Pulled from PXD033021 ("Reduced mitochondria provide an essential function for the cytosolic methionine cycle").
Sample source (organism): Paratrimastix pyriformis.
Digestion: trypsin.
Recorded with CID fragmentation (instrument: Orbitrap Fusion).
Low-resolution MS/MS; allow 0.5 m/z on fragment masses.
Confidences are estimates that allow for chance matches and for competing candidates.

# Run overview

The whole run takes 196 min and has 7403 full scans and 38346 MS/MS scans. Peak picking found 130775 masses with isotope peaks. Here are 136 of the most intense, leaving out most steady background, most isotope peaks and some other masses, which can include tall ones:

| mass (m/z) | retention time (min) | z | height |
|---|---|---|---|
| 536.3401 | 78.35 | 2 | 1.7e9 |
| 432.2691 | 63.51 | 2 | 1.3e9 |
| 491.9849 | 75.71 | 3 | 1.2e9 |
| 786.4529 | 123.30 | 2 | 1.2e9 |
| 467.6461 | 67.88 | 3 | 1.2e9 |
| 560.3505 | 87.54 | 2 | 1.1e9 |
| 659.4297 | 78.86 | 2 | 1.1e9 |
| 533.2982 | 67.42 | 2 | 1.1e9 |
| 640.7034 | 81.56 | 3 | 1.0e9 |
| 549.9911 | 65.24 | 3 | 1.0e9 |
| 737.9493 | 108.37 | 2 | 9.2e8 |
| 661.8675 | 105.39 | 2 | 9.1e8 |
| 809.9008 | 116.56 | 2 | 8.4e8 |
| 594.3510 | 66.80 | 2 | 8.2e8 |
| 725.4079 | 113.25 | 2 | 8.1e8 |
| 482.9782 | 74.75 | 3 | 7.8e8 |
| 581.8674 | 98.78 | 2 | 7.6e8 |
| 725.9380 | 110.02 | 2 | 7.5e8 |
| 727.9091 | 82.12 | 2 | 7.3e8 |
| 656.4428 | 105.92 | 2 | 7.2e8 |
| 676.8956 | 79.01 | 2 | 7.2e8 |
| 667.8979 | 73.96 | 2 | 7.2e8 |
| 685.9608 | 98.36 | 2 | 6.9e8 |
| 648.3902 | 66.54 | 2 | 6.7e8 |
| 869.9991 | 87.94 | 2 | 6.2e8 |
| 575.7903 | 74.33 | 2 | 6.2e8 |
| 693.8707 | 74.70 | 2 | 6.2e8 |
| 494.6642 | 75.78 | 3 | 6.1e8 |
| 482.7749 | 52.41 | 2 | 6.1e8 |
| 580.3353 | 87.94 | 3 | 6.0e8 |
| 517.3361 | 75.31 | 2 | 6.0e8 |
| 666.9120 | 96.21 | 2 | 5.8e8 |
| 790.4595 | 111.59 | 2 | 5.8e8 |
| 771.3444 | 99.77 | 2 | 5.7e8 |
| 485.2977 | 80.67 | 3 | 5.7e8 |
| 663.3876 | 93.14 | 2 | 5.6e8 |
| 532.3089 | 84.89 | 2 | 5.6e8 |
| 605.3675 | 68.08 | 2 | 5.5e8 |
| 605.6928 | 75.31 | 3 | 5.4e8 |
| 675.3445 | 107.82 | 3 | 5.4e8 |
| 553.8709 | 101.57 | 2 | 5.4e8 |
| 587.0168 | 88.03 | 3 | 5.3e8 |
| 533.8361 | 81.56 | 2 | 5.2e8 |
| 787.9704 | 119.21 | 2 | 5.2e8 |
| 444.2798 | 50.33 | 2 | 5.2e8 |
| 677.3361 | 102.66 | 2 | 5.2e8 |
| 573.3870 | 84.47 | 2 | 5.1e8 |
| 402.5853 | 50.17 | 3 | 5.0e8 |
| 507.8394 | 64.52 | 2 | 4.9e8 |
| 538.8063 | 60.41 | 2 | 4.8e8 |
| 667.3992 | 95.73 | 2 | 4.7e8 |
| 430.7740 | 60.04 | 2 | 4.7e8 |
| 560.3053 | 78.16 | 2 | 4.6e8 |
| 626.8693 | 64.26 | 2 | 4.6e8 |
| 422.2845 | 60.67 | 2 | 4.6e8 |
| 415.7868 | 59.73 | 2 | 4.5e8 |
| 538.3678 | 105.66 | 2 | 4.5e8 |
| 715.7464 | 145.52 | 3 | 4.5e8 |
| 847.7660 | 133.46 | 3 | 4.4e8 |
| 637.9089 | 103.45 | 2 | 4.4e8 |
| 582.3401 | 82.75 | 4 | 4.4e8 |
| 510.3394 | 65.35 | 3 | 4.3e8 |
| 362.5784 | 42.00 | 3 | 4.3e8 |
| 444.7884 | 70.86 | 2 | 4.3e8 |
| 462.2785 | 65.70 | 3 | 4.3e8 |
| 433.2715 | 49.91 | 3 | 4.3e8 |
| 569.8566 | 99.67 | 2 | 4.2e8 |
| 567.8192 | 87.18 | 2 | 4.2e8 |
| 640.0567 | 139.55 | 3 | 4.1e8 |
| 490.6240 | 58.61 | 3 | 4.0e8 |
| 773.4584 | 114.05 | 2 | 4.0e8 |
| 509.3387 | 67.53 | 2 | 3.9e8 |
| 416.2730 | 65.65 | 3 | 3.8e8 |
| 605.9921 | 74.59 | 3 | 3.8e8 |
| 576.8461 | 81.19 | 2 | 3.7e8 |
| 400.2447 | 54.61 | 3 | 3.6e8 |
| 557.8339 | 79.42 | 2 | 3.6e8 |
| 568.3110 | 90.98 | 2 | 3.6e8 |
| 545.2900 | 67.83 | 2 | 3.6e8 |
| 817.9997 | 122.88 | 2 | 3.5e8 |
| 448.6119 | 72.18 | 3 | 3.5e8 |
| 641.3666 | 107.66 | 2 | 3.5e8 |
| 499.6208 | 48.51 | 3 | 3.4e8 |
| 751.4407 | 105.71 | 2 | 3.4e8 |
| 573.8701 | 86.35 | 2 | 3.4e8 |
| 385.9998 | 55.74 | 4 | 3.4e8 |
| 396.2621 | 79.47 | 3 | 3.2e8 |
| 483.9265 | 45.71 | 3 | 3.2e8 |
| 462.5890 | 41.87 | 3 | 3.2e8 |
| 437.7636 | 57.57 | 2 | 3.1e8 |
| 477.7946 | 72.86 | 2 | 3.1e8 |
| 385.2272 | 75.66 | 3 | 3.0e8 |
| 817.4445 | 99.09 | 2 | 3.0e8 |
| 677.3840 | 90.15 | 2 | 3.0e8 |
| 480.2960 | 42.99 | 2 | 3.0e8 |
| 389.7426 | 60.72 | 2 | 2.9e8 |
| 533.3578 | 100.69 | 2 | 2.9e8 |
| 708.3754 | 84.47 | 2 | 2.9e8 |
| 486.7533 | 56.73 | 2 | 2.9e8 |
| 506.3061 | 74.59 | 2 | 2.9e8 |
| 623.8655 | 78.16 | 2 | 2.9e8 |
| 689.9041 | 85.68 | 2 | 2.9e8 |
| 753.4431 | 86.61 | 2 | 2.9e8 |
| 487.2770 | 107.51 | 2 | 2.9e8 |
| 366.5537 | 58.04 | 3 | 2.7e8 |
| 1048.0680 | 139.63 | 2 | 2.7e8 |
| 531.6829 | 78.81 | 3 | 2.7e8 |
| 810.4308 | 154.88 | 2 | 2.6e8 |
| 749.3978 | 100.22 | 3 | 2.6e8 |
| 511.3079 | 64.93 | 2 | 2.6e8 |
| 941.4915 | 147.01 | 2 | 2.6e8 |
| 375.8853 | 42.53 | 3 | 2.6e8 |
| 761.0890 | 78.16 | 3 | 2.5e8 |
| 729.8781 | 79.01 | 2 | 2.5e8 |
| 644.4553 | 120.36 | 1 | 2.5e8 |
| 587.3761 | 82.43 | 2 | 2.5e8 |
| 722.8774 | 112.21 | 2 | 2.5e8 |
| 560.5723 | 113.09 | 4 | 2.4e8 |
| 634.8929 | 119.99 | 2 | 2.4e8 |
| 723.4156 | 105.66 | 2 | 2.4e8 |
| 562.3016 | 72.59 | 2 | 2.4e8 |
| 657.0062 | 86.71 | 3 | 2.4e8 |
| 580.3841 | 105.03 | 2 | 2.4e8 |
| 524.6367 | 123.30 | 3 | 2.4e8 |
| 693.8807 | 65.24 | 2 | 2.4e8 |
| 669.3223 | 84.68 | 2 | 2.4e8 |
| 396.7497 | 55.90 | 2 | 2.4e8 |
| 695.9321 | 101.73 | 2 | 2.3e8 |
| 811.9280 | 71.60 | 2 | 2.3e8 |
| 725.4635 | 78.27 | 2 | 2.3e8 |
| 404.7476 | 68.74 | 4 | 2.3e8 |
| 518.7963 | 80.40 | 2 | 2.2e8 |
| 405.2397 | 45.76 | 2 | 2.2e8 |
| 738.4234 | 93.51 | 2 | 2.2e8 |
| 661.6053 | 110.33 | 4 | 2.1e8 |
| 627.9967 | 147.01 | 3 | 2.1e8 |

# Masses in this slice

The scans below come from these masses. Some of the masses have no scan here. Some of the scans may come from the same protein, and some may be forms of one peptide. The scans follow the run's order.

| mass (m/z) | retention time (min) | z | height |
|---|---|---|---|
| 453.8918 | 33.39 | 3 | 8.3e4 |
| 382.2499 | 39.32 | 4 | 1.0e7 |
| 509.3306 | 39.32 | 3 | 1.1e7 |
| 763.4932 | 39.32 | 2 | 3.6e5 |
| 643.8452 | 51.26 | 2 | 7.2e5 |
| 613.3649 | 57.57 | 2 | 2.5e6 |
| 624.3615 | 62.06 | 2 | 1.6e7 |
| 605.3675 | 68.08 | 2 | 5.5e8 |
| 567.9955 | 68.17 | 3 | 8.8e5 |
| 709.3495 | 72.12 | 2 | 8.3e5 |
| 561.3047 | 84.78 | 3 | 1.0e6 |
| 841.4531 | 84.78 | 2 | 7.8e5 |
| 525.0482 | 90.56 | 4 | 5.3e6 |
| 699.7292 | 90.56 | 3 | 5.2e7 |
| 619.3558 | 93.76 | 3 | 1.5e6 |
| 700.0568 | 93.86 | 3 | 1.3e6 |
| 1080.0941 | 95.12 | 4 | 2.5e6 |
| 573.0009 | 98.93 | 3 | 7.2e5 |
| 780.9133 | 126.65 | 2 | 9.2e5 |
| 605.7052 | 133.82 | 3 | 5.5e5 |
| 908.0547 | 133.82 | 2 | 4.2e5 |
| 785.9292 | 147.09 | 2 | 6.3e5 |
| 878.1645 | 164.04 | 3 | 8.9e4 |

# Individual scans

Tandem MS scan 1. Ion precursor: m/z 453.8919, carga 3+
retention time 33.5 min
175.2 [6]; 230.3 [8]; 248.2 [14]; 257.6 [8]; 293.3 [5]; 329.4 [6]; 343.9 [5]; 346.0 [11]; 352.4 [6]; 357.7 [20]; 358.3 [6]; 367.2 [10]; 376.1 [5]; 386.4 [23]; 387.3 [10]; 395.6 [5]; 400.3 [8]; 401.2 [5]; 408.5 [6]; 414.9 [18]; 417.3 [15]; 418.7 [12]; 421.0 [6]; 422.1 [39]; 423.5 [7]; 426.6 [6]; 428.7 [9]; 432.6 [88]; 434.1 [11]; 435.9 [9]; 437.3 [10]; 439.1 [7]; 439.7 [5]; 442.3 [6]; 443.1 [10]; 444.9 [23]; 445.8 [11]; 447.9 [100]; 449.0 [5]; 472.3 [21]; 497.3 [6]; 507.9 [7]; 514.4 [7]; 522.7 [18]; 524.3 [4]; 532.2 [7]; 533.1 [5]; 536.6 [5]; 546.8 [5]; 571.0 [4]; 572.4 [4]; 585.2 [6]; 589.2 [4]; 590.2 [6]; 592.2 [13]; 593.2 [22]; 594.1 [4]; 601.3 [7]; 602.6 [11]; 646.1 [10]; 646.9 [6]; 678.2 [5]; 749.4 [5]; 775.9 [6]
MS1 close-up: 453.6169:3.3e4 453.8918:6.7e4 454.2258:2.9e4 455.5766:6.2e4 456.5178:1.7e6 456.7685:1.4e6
Peak assignments: y_3 = 346.0, y_4 = 417.3, y_5 = 532.2, y_6 = 589.2, y_7 = 646.1, b_1 = 367.2, b_3 = 585.2, b_4++ = 357.7, b_5++ = 386.4, b_7++ = 472.3, b_10++ = 593.2, b_6++ or y_9-H2O++ = 414.9, prec-H2O+++ = 447.9
Interpretation: [TMT6plex]-HFAEGGDAGNR
Chance of being right: 99%
Protein: Multisubstrate pseudouridine synthase 7 (PAPYR_1242, A0ABQ8USG0)

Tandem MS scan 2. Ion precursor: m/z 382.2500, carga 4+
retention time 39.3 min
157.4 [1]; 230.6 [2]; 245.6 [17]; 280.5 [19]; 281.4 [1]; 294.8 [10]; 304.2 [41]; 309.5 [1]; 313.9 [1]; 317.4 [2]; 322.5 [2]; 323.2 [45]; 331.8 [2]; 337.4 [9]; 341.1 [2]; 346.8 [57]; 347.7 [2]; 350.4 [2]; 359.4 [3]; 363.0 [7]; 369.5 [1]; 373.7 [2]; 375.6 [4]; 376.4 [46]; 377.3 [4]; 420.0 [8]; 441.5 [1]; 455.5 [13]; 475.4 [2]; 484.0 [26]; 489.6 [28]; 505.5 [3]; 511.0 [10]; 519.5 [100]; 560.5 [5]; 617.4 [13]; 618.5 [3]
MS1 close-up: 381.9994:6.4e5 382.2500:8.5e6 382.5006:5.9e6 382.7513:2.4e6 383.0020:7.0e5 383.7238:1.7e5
Peak assignments: y_1 = 376.4, y_2 = 489.6, y_2++ = 245.6, y_3 = 560.5, y_4 = 617.4, b_2++ = 363.0, b_3++ = 420.0, b_4++ = 455.5, b_4+++ = 304.2, b_5++ = 484.0, b_5+++ = 323.2, b_6++ = 519.5, b_6+++ = 346.8, y_1-NH3 = 359.4, y_1 13C = 377.3, y_4 13C = 618.5
Interpretation: [TMT6plex]-K[TMT6plex]HNAGALK[TMT6plex]
Chance of being right: 99%
Protein: Multisubstrate pseudouridine synthase 7 (PAPYR_1242, A0ABQ8USG0)

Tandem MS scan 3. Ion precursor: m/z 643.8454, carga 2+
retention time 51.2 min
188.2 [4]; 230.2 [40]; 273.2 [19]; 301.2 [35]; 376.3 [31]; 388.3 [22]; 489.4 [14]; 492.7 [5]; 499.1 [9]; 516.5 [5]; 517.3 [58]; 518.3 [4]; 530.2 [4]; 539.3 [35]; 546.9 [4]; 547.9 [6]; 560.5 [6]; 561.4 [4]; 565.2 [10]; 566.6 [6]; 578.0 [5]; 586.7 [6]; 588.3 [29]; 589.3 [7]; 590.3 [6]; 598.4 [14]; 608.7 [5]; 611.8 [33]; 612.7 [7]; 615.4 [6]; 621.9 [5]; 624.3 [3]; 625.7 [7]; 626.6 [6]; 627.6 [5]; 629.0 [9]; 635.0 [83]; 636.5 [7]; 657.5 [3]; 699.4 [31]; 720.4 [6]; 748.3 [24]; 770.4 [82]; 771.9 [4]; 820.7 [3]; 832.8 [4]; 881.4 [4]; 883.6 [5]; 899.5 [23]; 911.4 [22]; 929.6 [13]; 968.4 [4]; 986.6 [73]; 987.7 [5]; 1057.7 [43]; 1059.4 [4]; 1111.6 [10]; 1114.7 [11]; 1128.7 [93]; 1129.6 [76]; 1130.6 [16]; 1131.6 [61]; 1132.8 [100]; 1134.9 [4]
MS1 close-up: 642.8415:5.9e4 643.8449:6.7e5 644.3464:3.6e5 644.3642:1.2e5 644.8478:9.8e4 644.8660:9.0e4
Peak assignments: y_1 = 376.3, y_2 = 539.3, y_3 = 699.4, y_4 = 770.4, y_5 = 899.5, y_6 = 986.6, b_1 = 301.2, b_2 = 388.3, b_3 = 517.3, b_4 = 588.3, b_5 = 748.3, b_6 = 911.4, y_5-H2O = 881.4, y_6-H2O = 968.4, a_1 = 273.2, a_3 = 489.4, a_5 = 720.4, prec-H2O++ = 635.0, b_3 13C = 518.3, b_4 13C = 589.3, y_6 13C = 987.7
Interpretation: [TMT6plex]-ASEAC[Carbamidomethyl]YK[TMT6plex]
Chance of being right: 99%
Protein: Inositol 5-phosphatase 1 (PAPYR_5966, A0ABQ8UG99)

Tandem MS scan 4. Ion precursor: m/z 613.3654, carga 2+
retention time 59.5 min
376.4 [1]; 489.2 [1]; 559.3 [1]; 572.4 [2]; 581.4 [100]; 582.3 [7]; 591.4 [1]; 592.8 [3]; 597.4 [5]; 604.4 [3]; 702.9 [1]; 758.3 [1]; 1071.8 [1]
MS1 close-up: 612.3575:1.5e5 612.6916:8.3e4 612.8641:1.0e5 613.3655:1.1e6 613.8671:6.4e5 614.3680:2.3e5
Peak assignments: b_4-H2O = 572.4, prec-H2O++ = 604.4
Interpretation: [TMT6plex]-ATSTM[Oxidation]LK[TMT6plex]
Chance of being right: 90%
Protein: Multisubstrate pseudouridine synthase 7 (PAPYR_1242, A0ABQ8USG0)

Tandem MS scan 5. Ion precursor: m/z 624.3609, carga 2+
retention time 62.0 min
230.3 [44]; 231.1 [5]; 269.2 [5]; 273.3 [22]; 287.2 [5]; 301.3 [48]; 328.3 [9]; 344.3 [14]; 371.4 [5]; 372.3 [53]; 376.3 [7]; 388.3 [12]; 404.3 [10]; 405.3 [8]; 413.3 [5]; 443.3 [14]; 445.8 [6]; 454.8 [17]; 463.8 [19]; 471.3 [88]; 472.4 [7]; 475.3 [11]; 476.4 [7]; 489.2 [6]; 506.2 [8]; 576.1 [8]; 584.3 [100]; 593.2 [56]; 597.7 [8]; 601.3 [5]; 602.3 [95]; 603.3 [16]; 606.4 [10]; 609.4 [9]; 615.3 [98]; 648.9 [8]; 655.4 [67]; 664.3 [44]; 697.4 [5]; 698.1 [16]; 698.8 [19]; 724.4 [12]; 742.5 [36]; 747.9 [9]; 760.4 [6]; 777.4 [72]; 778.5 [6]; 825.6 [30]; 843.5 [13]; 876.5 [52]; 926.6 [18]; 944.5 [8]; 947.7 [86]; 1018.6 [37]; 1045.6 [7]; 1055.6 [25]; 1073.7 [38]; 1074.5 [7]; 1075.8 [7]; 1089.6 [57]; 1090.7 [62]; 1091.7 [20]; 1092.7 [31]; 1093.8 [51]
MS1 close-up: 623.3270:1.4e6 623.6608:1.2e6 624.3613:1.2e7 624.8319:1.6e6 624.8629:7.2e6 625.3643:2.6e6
Peak assignments: y_4 = 506.2, y_5 = 593.2, y_6 = 664.3, y_7 = 777.4, y_8 = 876.5, y_9 = 947.7, b_1 = 301.3, b_2 = 372.3, b_3 = 471.3, b_4 = 584.3, b_5 = 655.4, b_6 = 742.5, b_7 = 843.5, b_8 = 944.5, b_9 = 1073.7, y_2-NH3 = 287.2, y_3-NH3 = 388.3, y_4-NH3 = 489.2, y_7-NH3 = 760.4, b_6-H2O = 724.4, b_7-H2O = 825.6, b_8-H2O = 926.6, b_9-H2O = 1055.6, a_1 = 273.3, a_2 = 344.3, a_3 = 443.3, a_9 = 1045.6, prec-H2O++ = 615.3, b_3 13C = 472.4, y_7 13C = 778.5, b_9 13C = 1074.5
Interpretation: [TMT6plex]-AAVLASTTER
Chance of being right: 99%
Protein: Inositol 5-phosphatase 1 (PAPYR_5966, A0ABQ8UG99)

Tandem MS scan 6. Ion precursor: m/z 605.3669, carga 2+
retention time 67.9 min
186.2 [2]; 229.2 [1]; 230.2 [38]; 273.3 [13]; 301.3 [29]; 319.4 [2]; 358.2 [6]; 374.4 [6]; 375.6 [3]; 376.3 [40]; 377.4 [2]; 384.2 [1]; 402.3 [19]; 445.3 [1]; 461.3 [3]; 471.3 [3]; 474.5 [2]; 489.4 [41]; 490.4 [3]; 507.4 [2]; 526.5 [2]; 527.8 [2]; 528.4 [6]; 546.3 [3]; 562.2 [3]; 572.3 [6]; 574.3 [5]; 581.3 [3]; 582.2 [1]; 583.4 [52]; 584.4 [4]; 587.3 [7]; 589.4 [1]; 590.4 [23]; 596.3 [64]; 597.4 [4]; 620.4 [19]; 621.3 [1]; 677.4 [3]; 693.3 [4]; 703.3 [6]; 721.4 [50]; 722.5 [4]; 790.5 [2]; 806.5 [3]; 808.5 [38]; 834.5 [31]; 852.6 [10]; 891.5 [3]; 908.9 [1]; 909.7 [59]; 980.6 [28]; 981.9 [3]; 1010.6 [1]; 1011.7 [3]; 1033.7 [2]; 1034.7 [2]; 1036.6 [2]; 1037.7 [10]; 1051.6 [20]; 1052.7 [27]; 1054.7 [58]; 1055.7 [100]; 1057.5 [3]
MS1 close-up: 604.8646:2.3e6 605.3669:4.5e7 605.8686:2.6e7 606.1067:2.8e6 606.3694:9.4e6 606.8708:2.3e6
Peak assignments: y_1 = 376.3, y_3 = 620.4, y_5 = 808.5, y_6 = 909.7, b_1 = 301.3, b_2 = 402.3, b_4 = 590.4, b_6 = 834.5, y_1-H2O = 358.2, y_5-H2O = 790.5, y_6-H2O = 891.5, b_3-H2O = 471.3, b_4-H2O = 572.3, b_5-H2O = 703.3, a_1 = 273.3, a_2 = 374.4, a_3 = 461.3, a_6 = 806.5, y_2 or b_3 = 489.4, y_4 or b_5 = 721.4, prec-H2O++ = 596.3, y_1 13C = 377.4, y_3 13C = 621.3
Interpretation: [TMT6plex]-ATSTMLK[TMT6plex]
Chance of being right: 99%
Protein: Multisubstrate pseudouridine synthase 7 (PAPYR_1242, A0ABQ8USG0)

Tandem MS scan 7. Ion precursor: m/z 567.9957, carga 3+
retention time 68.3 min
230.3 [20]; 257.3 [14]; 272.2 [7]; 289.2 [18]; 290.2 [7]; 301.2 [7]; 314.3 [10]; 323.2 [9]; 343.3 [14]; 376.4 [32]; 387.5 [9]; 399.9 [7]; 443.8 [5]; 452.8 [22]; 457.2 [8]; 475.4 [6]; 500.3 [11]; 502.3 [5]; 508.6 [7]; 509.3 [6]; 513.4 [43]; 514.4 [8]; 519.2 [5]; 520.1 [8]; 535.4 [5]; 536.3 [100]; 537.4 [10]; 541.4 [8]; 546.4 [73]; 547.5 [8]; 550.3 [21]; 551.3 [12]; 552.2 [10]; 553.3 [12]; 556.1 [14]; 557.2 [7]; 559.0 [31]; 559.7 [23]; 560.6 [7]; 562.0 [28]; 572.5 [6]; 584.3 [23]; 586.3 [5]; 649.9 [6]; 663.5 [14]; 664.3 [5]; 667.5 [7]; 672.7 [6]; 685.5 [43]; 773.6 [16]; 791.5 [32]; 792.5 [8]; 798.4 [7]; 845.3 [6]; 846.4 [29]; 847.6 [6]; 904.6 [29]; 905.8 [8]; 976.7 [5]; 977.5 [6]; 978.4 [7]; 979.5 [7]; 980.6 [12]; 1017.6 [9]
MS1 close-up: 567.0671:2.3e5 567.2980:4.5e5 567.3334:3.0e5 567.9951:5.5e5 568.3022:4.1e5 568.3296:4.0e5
Peak assignments: y_1 = 376.4, y_2 = 513.4, y_2++ = 257.3, y_4 = 685.5, y_4++ = 343.3, y_5++ = 399.9, b_1 = 301.2, b_4 = 663.5, b_5 = 791.5, b_6 = 904.6, b_6++ = 452.8, b_7 = 1017.6, b_7++ = 509.3, y_4-H2O = 667.5, b_6-H2O++ = 443.8, y_2 13C = 514.4, b_5 13C = 792.5
Interpretation: [TMT6plex]-AC[Carbamidomethyl]TTQLITAHK[TMT6plex]
Chance of being right: 99%
Protein: Multisubstrate pseudouridine synthase 7 (PAPYR_1242, A0ABQ8USG0)

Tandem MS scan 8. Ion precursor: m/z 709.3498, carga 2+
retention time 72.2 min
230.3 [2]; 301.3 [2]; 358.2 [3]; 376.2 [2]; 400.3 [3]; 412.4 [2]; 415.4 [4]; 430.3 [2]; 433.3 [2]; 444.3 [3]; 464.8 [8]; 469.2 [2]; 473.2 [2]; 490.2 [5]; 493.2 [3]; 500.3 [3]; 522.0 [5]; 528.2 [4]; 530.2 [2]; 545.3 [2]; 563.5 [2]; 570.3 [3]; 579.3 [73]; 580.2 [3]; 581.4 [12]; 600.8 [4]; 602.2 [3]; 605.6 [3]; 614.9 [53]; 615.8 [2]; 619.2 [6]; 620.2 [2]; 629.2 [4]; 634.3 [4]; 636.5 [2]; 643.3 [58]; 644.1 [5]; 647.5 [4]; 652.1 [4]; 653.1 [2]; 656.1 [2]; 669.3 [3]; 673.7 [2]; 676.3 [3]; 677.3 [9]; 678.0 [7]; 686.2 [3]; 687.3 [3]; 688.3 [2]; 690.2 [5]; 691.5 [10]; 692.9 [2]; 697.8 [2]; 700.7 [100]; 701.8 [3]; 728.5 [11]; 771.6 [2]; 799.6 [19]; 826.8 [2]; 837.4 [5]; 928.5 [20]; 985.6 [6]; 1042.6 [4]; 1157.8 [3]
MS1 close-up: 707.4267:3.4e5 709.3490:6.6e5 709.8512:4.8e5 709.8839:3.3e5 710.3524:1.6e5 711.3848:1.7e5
Peak assignments: y_4 = 376.2, y_5 = 433.3, y_6 = 490.2, y_7 = 619.2, y_8 = 690.2, y_9 = 837.4, b_2 = 444.3, b_3 = 581.4, b_4 = 728.5, b_5 = 799.6, b_6 = 928.5, b_7 = 985.6, b_8 = 1042.6, b_9++ = 579.3, b_10++ = 614.9, b_11++ = 643.3, y_4-H2O = 358.2, y_6-NH3 = 473.2, y_7-NH3 = 602.2, prec-H2O++ = 700.7, y_7 13C = 620.2
Interpretation: [TMT6plex]-LTHFAEGGDAGN
Chance of being right: 99%
Protein: Multisubstrate pseudouridine synthase 7 (PAPYR_1242, A0ABQ8USG0)

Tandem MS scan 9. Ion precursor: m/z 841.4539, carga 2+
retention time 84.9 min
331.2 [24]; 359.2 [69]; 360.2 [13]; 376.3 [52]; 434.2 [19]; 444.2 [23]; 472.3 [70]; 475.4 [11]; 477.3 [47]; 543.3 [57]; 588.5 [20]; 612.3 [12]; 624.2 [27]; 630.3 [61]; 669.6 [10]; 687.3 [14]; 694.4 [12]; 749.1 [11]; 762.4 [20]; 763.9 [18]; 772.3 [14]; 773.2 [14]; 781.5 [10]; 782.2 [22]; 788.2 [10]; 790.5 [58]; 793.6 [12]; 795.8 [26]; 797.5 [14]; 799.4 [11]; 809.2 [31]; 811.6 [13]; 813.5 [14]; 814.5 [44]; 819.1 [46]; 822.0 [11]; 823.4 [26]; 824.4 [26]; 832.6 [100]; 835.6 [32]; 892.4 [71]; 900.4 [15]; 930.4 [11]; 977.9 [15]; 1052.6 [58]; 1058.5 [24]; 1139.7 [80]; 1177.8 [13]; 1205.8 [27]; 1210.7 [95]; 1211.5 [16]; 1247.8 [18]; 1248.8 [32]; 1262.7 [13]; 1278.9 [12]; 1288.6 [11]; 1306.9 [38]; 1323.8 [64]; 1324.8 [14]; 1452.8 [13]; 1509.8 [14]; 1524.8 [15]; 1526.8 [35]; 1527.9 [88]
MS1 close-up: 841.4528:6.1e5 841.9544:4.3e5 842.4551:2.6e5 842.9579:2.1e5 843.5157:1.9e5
Peak assignments: y_1 = 376.3, y_2 = 477.3, y_3 = 624.2, y_5 = 835.6, y_6 = 892.4, y_7 = 1052.6, y_8 = 1139.7, y_9 = 1210.7, y_10 = 1323.8, b_1 = 359.2, b_2 = 472.3, b_3 = 543.3, b_4 = 630.3, b_5 = 790.5, b_8 = 1058.5, b_9 = 1205.8, b_4-H2O = 612.3, b_5-H2O = 772.3, b_10-H2O = 1288.6, a_1 = 331.2, a_2 = 444.2, a_5 = 762.4, prec-H2O++ = 832.6, b_1 13C = 360.2, y_10 13C = 1324.8
Interpretation: [TMT6plex]-EIASC[Carbamidomethyl]GPNFTK[TMT6plex]
Chance of being right: 99%
Protein: Multisubstrate pseudouridine synthase 7 (PAPYR_1242, A0ABQ8USG0)

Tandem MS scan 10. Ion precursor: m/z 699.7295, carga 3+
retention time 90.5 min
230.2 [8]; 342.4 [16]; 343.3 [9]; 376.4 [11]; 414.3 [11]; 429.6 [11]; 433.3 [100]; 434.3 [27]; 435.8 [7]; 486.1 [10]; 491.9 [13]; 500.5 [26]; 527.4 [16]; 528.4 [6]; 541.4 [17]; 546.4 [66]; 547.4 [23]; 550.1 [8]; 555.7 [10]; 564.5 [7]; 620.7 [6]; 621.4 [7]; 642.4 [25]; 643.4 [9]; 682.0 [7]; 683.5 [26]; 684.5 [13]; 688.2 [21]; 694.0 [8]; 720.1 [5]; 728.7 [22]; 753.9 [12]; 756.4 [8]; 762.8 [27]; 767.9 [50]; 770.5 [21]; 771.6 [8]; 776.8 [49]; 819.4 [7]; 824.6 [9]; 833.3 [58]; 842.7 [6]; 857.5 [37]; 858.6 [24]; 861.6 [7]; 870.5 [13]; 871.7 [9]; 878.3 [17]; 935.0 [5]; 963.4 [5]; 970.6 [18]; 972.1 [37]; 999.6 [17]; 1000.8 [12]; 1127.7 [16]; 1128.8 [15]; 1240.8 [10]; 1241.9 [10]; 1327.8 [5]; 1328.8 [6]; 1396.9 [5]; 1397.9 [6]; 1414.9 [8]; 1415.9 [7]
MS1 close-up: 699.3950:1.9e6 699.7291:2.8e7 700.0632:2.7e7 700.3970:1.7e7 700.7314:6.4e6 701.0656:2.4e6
Peak assignments: y_1 = 376.4, y_2 = 433.3, y_3 = 546.4, y_4 = 683.5, y_4++ = 342.4, y_5 = 770.5, y_6 = 857.5, y_6++ = 429.6, y_7 = 970.6, y_8++ = 550.1, y_11++ = 728.7, y_13++ = 842.7, y_14++ = 878.3, b_2 = 414.3, b_3 = 527.4, b_4 = 642.4, b_5 = 756.4, b_6 = 870.5, b_6++ = 435.8, b_7 = 999.6, b_7++ = 500.5, b_8 = 1127.7, b_8++ = 564.5, b_9 = 1240.8, b_9++ = 620.7, b_10 = 1327.8, b_11 = 1414.9, b_12++ = 776.8, b_13++ = 833.3, b_14++ = 861.6, y_7++ or y_11+++ = 486.1, b_12-H2O++ or b_12-NH3++ = 767.9, prec-H2O+++ = 694.0, y_2 13C = 434.3, y_3 13C = 547.4, b_4 13C = 643.4, y_4 13C = 684.5, y_5 13C = 771.6, y_6 13C = 858.6, b_7 13C = 1000.8, b_11 13C = 1415.9
Interpretation: [TMT6plex]-IALDNNEQISSHLGK[TMT6plex]
Chance of being right: 99%
Protein: Multisubstrate pseudouridine synthase 7 (PAPYR_1242, A0ABQ8USG0)

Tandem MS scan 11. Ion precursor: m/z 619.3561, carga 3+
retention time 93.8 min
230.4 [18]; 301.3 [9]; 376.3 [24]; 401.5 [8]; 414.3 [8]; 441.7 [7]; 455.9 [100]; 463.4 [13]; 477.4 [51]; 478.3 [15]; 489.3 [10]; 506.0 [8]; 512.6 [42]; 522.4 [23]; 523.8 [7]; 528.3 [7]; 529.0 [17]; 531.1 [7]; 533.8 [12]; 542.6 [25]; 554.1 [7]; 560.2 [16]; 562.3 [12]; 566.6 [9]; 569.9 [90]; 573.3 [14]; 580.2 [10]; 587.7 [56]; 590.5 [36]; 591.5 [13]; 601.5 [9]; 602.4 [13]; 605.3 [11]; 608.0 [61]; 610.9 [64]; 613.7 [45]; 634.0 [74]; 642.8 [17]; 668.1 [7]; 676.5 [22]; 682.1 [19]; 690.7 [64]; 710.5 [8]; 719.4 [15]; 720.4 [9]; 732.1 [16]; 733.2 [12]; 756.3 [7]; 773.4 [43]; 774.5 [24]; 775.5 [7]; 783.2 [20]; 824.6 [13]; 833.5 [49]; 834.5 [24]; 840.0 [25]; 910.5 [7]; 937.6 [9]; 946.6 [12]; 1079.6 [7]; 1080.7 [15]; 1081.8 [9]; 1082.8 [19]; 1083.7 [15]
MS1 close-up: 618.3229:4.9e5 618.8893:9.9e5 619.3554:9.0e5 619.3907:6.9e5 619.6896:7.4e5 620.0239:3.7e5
Peak assignments: y_1 = 376.3, y_2 = 477.4, y_3 = 590.5, y_4 = 719.4, y_5 = 833.5, y_6 = 946.6, y_7++ = 542.6, b_3 = 573.3, b_5 = 773.4, b_6 = 910.5, b_6++ = 455.9, b_7++ = 512.6, b_9++ = 634.0, b_10++ = 690.7, b_11-H2O++ = 732.1, prec-H2O+++ = 613.7, y_2 13C = 478.3, y_3 13C = 591.5, b_5 13C = 774.5, y_5 13C = 834.5
Interpretation: [TMT6plex]-DIDTVHLNEITK[TMT6plex]
Chance of being right: 99%
Protein: Inositol 5-phosphatase 1 (PAPYR_5966, A0ABQ8UG99)

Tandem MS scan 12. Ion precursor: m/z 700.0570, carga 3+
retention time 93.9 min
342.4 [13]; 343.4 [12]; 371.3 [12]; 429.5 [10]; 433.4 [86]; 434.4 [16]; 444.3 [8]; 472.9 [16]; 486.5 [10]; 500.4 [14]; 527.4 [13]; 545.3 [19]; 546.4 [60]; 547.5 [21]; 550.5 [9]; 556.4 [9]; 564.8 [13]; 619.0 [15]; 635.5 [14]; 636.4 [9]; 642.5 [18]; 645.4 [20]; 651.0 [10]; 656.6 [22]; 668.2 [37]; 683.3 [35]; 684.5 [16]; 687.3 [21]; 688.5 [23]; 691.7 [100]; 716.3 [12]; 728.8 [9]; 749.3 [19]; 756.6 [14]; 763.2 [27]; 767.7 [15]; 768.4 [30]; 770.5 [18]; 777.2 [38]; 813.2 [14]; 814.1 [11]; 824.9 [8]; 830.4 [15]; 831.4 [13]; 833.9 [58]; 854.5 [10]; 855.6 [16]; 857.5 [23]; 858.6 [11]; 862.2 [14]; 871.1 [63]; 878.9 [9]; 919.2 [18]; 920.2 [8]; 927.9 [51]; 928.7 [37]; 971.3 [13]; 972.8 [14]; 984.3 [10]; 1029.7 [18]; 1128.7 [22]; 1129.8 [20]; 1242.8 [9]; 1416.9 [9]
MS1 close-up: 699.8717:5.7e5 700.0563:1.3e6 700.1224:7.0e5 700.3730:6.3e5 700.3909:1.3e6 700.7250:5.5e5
Peak assignments: y_2 = 433.4, y_3 = 546.4, y_4++ = 342.4, y_5 = 770.5, y_6 = 857.5, y_6++ = 429.5, y_8++ = 550.5, y_11++ = 728.8, b_3 = 527.4, b_4 = 642.5, b_5 = 756.6, b_7++ = 500.4, b_8 = 1128.7, b_8++ = 564.8, b_12++ = 777.2, b_13++ = 833.9, b_14++ = 862.2, y_2 13C = 434.4, y_3 13C = 547.5, y_6 13C = 858.6
Interpretation: [TMT6plex]-IALDNNEQ[Deamidated]ISSHLGK[TMT6plex]
Chance of being right: 50%
Other candidates: [TMT6plex]-IALDNN[Deamidated]EQISSHLGK[TMT6plex] (confidence 45%)
The doubt is over which residue is modified.
Protein: Multisubstrate pseudouridine synthase 7 (PAPYR_1242, A0ABQ8USG0)

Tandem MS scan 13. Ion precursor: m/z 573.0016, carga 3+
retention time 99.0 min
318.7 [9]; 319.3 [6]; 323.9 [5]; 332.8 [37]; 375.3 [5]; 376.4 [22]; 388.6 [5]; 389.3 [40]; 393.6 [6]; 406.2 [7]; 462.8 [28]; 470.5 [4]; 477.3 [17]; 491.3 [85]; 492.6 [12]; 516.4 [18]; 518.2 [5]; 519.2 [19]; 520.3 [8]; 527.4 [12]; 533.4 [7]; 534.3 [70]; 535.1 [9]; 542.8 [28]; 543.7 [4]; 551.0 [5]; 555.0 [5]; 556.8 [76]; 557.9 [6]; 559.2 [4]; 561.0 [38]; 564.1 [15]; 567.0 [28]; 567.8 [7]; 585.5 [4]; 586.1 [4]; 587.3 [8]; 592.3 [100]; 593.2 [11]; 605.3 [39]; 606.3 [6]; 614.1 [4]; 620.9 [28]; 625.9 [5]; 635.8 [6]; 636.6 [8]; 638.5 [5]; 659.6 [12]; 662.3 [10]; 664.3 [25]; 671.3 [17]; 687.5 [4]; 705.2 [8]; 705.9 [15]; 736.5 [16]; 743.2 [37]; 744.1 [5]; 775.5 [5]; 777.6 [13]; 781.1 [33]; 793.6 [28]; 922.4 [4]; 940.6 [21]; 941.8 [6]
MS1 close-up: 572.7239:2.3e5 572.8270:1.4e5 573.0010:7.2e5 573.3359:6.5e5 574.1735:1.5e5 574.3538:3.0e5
Peak assignments: y_1 = 376.4, y_2 = 477.3, y_3 = 534.3, y_4 = 605.3, y_5 = 736.5, y_6 = 793.6, y_7 = 940.6, b_4 = 664.3, b_4++ = 332.8, b_5 = 777.6, b_5++ = 389.3, b_6++ = 462.8, b_7++ = 491.3, b_8++ = 556.8, b_9++ = 592.3, b_10++ = 620.9, b_11++ = 671.3, y_3-H2O = 516.4, b_3 or y_8++ = 527.4, y_3 13C = 535.1, y_4 13C = 606.3
Interpretation: [TMT6plex]-LPSHIFGMAGTK[TMT6plex]
Chance of being right: 99%
Protein: Multisubstrate pseudouridine synthase 7 (PAPYR_1242, A0ABQ8USG0)

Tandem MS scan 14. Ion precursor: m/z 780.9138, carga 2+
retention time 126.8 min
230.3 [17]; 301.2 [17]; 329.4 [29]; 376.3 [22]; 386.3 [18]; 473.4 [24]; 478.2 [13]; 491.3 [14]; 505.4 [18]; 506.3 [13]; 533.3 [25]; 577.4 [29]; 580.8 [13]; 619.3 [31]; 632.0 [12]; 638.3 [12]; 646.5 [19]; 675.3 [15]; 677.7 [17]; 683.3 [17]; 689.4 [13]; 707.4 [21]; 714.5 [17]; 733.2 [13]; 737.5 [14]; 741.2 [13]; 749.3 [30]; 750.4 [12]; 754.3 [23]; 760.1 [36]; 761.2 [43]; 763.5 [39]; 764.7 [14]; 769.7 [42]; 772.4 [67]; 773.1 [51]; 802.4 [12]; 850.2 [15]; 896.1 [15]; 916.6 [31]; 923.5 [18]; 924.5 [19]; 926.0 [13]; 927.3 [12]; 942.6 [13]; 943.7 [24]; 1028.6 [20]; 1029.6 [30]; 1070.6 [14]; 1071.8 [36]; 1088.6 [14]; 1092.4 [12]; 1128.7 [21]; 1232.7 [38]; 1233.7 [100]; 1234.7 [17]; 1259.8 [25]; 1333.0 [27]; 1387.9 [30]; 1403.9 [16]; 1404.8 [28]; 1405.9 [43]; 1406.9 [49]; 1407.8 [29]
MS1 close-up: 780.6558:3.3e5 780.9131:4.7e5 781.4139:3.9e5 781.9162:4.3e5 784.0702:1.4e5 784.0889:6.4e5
Peak assignments: y_4 = 491.3, y_5 = 638.3, y_8 = 1028.6, y_10 = 1232.7, b_1 = 329.4, b_2 = 386.3, b_3 = 533.3, b_4 = 646.5, b_6 = 923.5, b_7 = 1070.6, y_4-H2O = 473.4, a_1 = 301.2, a_3 = 505.4
Interpretation: [TMT6plex]-VGFINYFGMQR
Chance of being right: 99%
Protein: Multisubstrate pseudouridine synthase 7 (PAPYR_1242, A0ABQ8USG0)

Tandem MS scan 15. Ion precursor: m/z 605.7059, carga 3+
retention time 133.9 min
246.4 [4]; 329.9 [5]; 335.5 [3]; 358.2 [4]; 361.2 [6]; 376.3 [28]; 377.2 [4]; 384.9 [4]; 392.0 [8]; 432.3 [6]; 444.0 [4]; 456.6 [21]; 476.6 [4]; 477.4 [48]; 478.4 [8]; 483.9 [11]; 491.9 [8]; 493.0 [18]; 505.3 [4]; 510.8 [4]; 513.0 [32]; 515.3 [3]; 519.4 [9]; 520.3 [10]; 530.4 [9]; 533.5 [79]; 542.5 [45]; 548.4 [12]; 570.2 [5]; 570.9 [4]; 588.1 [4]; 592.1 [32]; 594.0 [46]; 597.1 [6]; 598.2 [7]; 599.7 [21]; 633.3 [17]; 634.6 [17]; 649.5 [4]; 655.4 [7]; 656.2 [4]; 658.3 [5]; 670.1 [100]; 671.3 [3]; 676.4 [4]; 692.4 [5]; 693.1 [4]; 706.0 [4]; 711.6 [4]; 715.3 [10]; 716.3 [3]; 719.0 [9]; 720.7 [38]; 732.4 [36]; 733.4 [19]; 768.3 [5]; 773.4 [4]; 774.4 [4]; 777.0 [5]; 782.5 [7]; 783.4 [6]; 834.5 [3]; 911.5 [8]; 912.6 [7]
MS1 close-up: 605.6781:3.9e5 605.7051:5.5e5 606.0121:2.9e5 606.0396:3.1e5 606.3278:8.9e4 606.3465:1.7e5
Peak assignments: y_1 = 376.3, y_2 = 477.4, y_3 = 548.4, y_4 = 676.4, b_6 = 782.5, b_7 = 911.5, b_7++ = 456.6, b_8++ = 513.0, b_11++ = 670.1, b_12++ = 720.7, y_3-H2O = 530.4, prec-H2O+++ = 599.7, y_1 13C = 377.2, y_2 13C = 478.4
Interpretation: [TMT6plex]-AALLALELDQATK[TMT6plex]
Chance of being right: 90%
Protein: C2H2-type domain-containing protein (PAPYR_5096, A0ABQ8UIJ4)

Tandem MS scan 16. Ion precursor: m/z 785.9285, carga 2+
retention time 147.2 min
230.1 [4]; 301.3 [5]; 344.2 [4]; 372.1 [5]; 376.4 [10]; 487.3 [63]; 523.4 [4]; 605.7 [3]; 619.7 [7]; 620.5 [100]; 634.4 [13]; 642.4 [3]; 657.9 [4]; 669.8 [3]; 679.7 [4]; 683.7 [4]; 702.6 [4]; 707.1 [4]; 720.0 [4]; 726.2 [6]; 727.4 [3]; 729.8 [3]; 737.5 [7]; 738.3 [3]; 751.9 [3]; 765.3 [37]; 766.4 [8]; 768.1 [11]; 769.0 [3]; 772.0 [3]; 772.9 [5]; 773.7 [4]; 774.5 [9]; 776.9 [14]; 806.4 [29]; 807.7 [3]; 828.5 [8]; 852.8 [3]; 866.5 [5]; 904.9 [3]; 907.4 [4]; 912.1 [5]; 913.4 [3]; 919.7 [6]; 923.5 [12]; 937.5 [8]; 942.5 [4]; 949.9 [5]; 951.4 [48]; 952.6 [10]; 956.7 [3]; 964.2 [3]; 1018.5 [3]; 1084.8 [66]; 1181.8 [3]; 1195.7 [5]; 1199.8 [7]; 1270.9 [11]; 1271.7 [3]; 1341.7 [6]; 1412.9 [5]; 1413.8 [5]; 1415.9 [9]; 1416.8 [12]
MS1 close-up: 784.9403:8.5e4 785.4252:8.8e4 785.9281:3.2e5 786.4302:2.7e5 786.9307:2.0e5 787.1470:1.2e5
Peak assignments: y_1 = 376.4, y_2 = 523.4, y_3 = 620.5, y_4 = 806.4, y_5 = 937.5, y_6 = 1084.8, y_7 = 1199.8, y_8 = 1270.9, b_1 = 301.3, b_3 = 487.3, b_4 = 634.4, b_5 = 765.3, b_6 = 951.4, b_8 = 1195.7, a_2 = 344.2, a_5 = 737.5, a_6 = 923.5, prec-H2O++ = 776.9, b_5 13C = 766.4, b_6 13C = 952.6, y_8 13C = 1271.7
Interpretation: [TMT6plex]-AAN[Deamidated]FMWPFK[TMT6plex]
Chance of being right: 99%
Protein: Multisubstrate pseudouridine synthase 7 (PAPYR_1242, A0ABQ8USG0)

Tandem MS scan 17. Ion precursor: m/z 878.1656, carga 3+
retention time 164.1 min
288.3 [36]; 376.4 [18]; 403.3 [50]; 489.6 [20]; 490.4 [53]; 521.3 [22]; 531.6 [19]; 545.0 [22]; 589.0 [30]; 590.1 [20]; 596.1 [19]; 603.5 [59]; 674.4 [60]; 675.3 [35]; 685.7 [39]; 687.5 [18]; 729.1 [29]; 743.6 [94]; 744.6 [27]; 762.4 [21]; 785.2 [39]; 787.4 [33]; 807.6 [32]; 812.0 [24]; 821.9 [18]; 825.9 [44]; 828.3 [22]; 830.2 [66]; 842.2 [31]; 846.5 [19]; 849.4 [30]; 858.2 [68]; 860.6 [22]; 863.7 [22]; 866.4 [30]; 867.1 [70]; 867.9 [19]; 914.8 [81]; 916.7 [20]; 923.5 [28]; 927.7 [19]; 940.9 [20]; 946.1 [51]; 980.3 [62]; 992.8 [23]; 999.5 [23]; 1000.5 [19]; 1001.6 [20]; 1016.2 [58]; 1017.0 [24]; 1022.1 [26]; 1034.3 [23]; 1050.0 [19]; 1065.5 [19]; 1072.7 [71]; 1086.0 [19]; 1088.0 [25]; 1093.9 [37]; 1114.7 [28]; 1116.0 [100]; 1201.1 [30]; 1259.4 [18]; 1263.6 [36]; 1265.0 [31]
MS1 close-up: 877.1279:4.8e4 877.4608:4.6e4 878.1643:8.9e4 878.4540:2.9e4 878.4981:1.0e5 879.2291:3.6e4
Peak assignments: y_2 = 288.3, y_3 = 403.3, y_4 = 490.4, y_5 = 603.5, y_6 = 674.4, y_7 = 787.4, y_9 = 1001.6, y_10 = 1114.7, y_13++ = 685.7, y_14++ = 729.1, b_3 = 531.6, b_5 = 743.6, b_11 = 1263.6, b_16++ = 867.1, b_17++ = 923.5, b_18++ = 980.3, b_21++ = 1116.0, b_15-H2O++ = 807.6, b_16-H2O++ = 858.2, b_17-H2O++ = 914.8, y_6 13C = 675.3, b_5 13C = 744.6
Interpretation: [TMT6plex]-ISTPDPPPAASPASLTLLAISDLR
Chance of being right: 99%
Protein: Uncharacterized protein (PAPYR_11144, A0ABQ8U4C1)

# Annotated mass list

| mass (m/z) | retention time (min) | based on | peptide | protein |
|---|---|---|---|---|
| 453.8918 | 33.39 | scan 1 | [TMT6plex]-HFAEGGDAGNR | Multisubstrate pseudouridine synthase 7 (A0ABQ8USG0) |
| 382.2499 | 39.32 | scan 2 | [TMT6plex]-K[TMT6plex]HNAGALK[TMT6plex] | Multisubstrate pseudouridine synthase 7 (A0ABQ8USG0) |
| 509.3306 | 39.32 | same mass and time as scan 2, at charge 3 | [TMT6plex]-K[TMT6plex]HNAGALK[TMT6plex] | Multisubstrate pseudouridine synthase 7 (A0ABQ8USG0) |
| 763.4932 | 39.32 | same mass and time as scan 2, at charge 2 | [TMT6plex]-K[TMT6plex]HNAGALK[TMT6plex] | Multisubstrate pseudouridine synthase 7 (A0ABQ8USG0) |
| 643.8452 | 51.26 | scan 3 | [TMT6plex]-ASEAC[Carbamidomethyl]YK[TMT6plex] | Inositol 5-phosphatase 1 (A0ABQ8UG99) |
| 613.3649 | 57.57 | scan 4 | [TMT6plex]-ATSTM[Oxidation]LK[TMT6plex] | Multisubstrate pseudouridine synthase 7 (A0ABQ8USG0) |
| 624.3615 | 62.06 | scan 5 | [TMT6plex]-AAVLASTTER | Inositol 5-phosphatase 1 (A0ABQ8UG99) |
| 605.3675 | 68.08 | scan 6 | [TMT6plex]-ATSTMLK[TMT6plex] | Multisubstrate pseudouridine synthase 7 (A0ABQ8USG0) |
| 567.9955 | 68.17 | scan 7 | [TMT6plex]-AC[Carbamidomethyl]TTQLITAHK[TMT6plex] | Multisubstrate pseudouridine synthase 7 (A0ABQ8USG0) |
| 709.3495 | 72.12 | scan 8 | [TMT6plex]-LTHFAEGGDAGN | Multisubstrate pseudouridine synthase 7 (A0ABQ8USG0) |
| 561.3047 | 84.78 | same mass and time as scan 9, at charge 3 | [TMT6plex]-EIASC[Carbamidomethyl]GPNFTK[TMT6plex] | Multisubstrate pseudouridine synthase 7 (A0ABQ8USG0) |
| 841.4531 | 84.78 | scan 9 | [TMT6plex]-EIASC[Carbamidomethyl]GPNFTK[TMT6plex] | Multisubstrate pseudouridine synthase 7 (A0ABQ8USG0) |
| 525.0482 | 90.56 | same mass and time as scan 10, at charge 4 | [TMT6plex]-IALDNNEQISSHLGK[TMT6plex] | Multisubstrate pseudouridine synthase 7 (A0ABQ8USG0) |
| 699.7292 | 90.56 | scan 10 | [TMT6plex]-IALDNNEQISSHLGK[TMT6plex] | Multisubstrate pseudouridine synthase 7 (A0ABQ8USG0) |
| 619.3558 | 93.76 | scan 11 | [TMT6plex]-DIDTVHLNEITK[TMT6plex] | Inositol 5-phosphatase 1 (A0ABQ8UG99) |
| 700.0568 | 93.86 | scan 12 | [TMT6plex]-IALDNNEQ[Deamidated]ISSHLGK[TMT6plex] (site uncertain) | Multisubstrate pseudouridine synthase 7 (A0ABQ8USG0) |
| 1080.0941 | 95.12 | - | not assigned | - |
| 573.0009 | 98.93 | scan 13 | [TMT6plex]-LPSHIFGMAGTK[TMT6plex] | Multisubstrate pseudouridine synthase 7 (A0ABQ8USG0) |
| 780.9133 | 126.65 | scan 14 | [TMT6plex]-VGFINYFGMQR | Multisubstrate pseudouridine synthase 7 (A0ABQ8USG0) |
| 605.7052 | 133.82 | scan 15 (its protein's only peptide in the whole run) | [TMT6plex]-AALLALELDQATK[TMT6plex] | C2H2-type domain-containing protein (A0ABQ8UIJ4) (rests on one peptide) |
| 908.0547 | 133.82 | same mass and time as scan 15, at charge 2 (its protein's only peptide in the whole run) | [TMT6plex]-AALLALELDQATK[TMT6plex] | C2H2-type domain-containing protein (A0ABQ8UIJ4) (rests on one peptide) |
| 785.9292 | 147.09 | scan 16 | [TMT6plex]-AAN[Deamidated]FMWPFK[TMT6plex] | Multisubstrate pseudouridine synthase 7 (A0ABQ8USG0) |
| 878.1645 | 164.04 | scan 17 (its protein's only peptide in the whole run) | [TMT6plex]-ISTPDPPPAASPASLTLLAISDLR | Uncharacterized protein (A0ABQ8U4C1) (rests on one peptide) |

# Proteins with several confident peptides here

- Scans 1, 2, 4, 6, 7, 8, 9, 10, 12, 13, 14 and 16: 10 peptides of Multisubstrate pseudouridine synthase 7 (PAPYR_1242, A0ABQ8USG0). These scans cover residues 251-262, 266-276, 339-349, 671-678, 765-771, 804-818, 830-849 and 861-873 of its 885 residues.
- Scans 3, 5 and 11: 3 peptides of Inositol 5-phosphatase 1 (PAPYR_5966, A0ABQ8UG99). These scans cover residues 206-212, 230-239 and 470-481 of its 803 residues.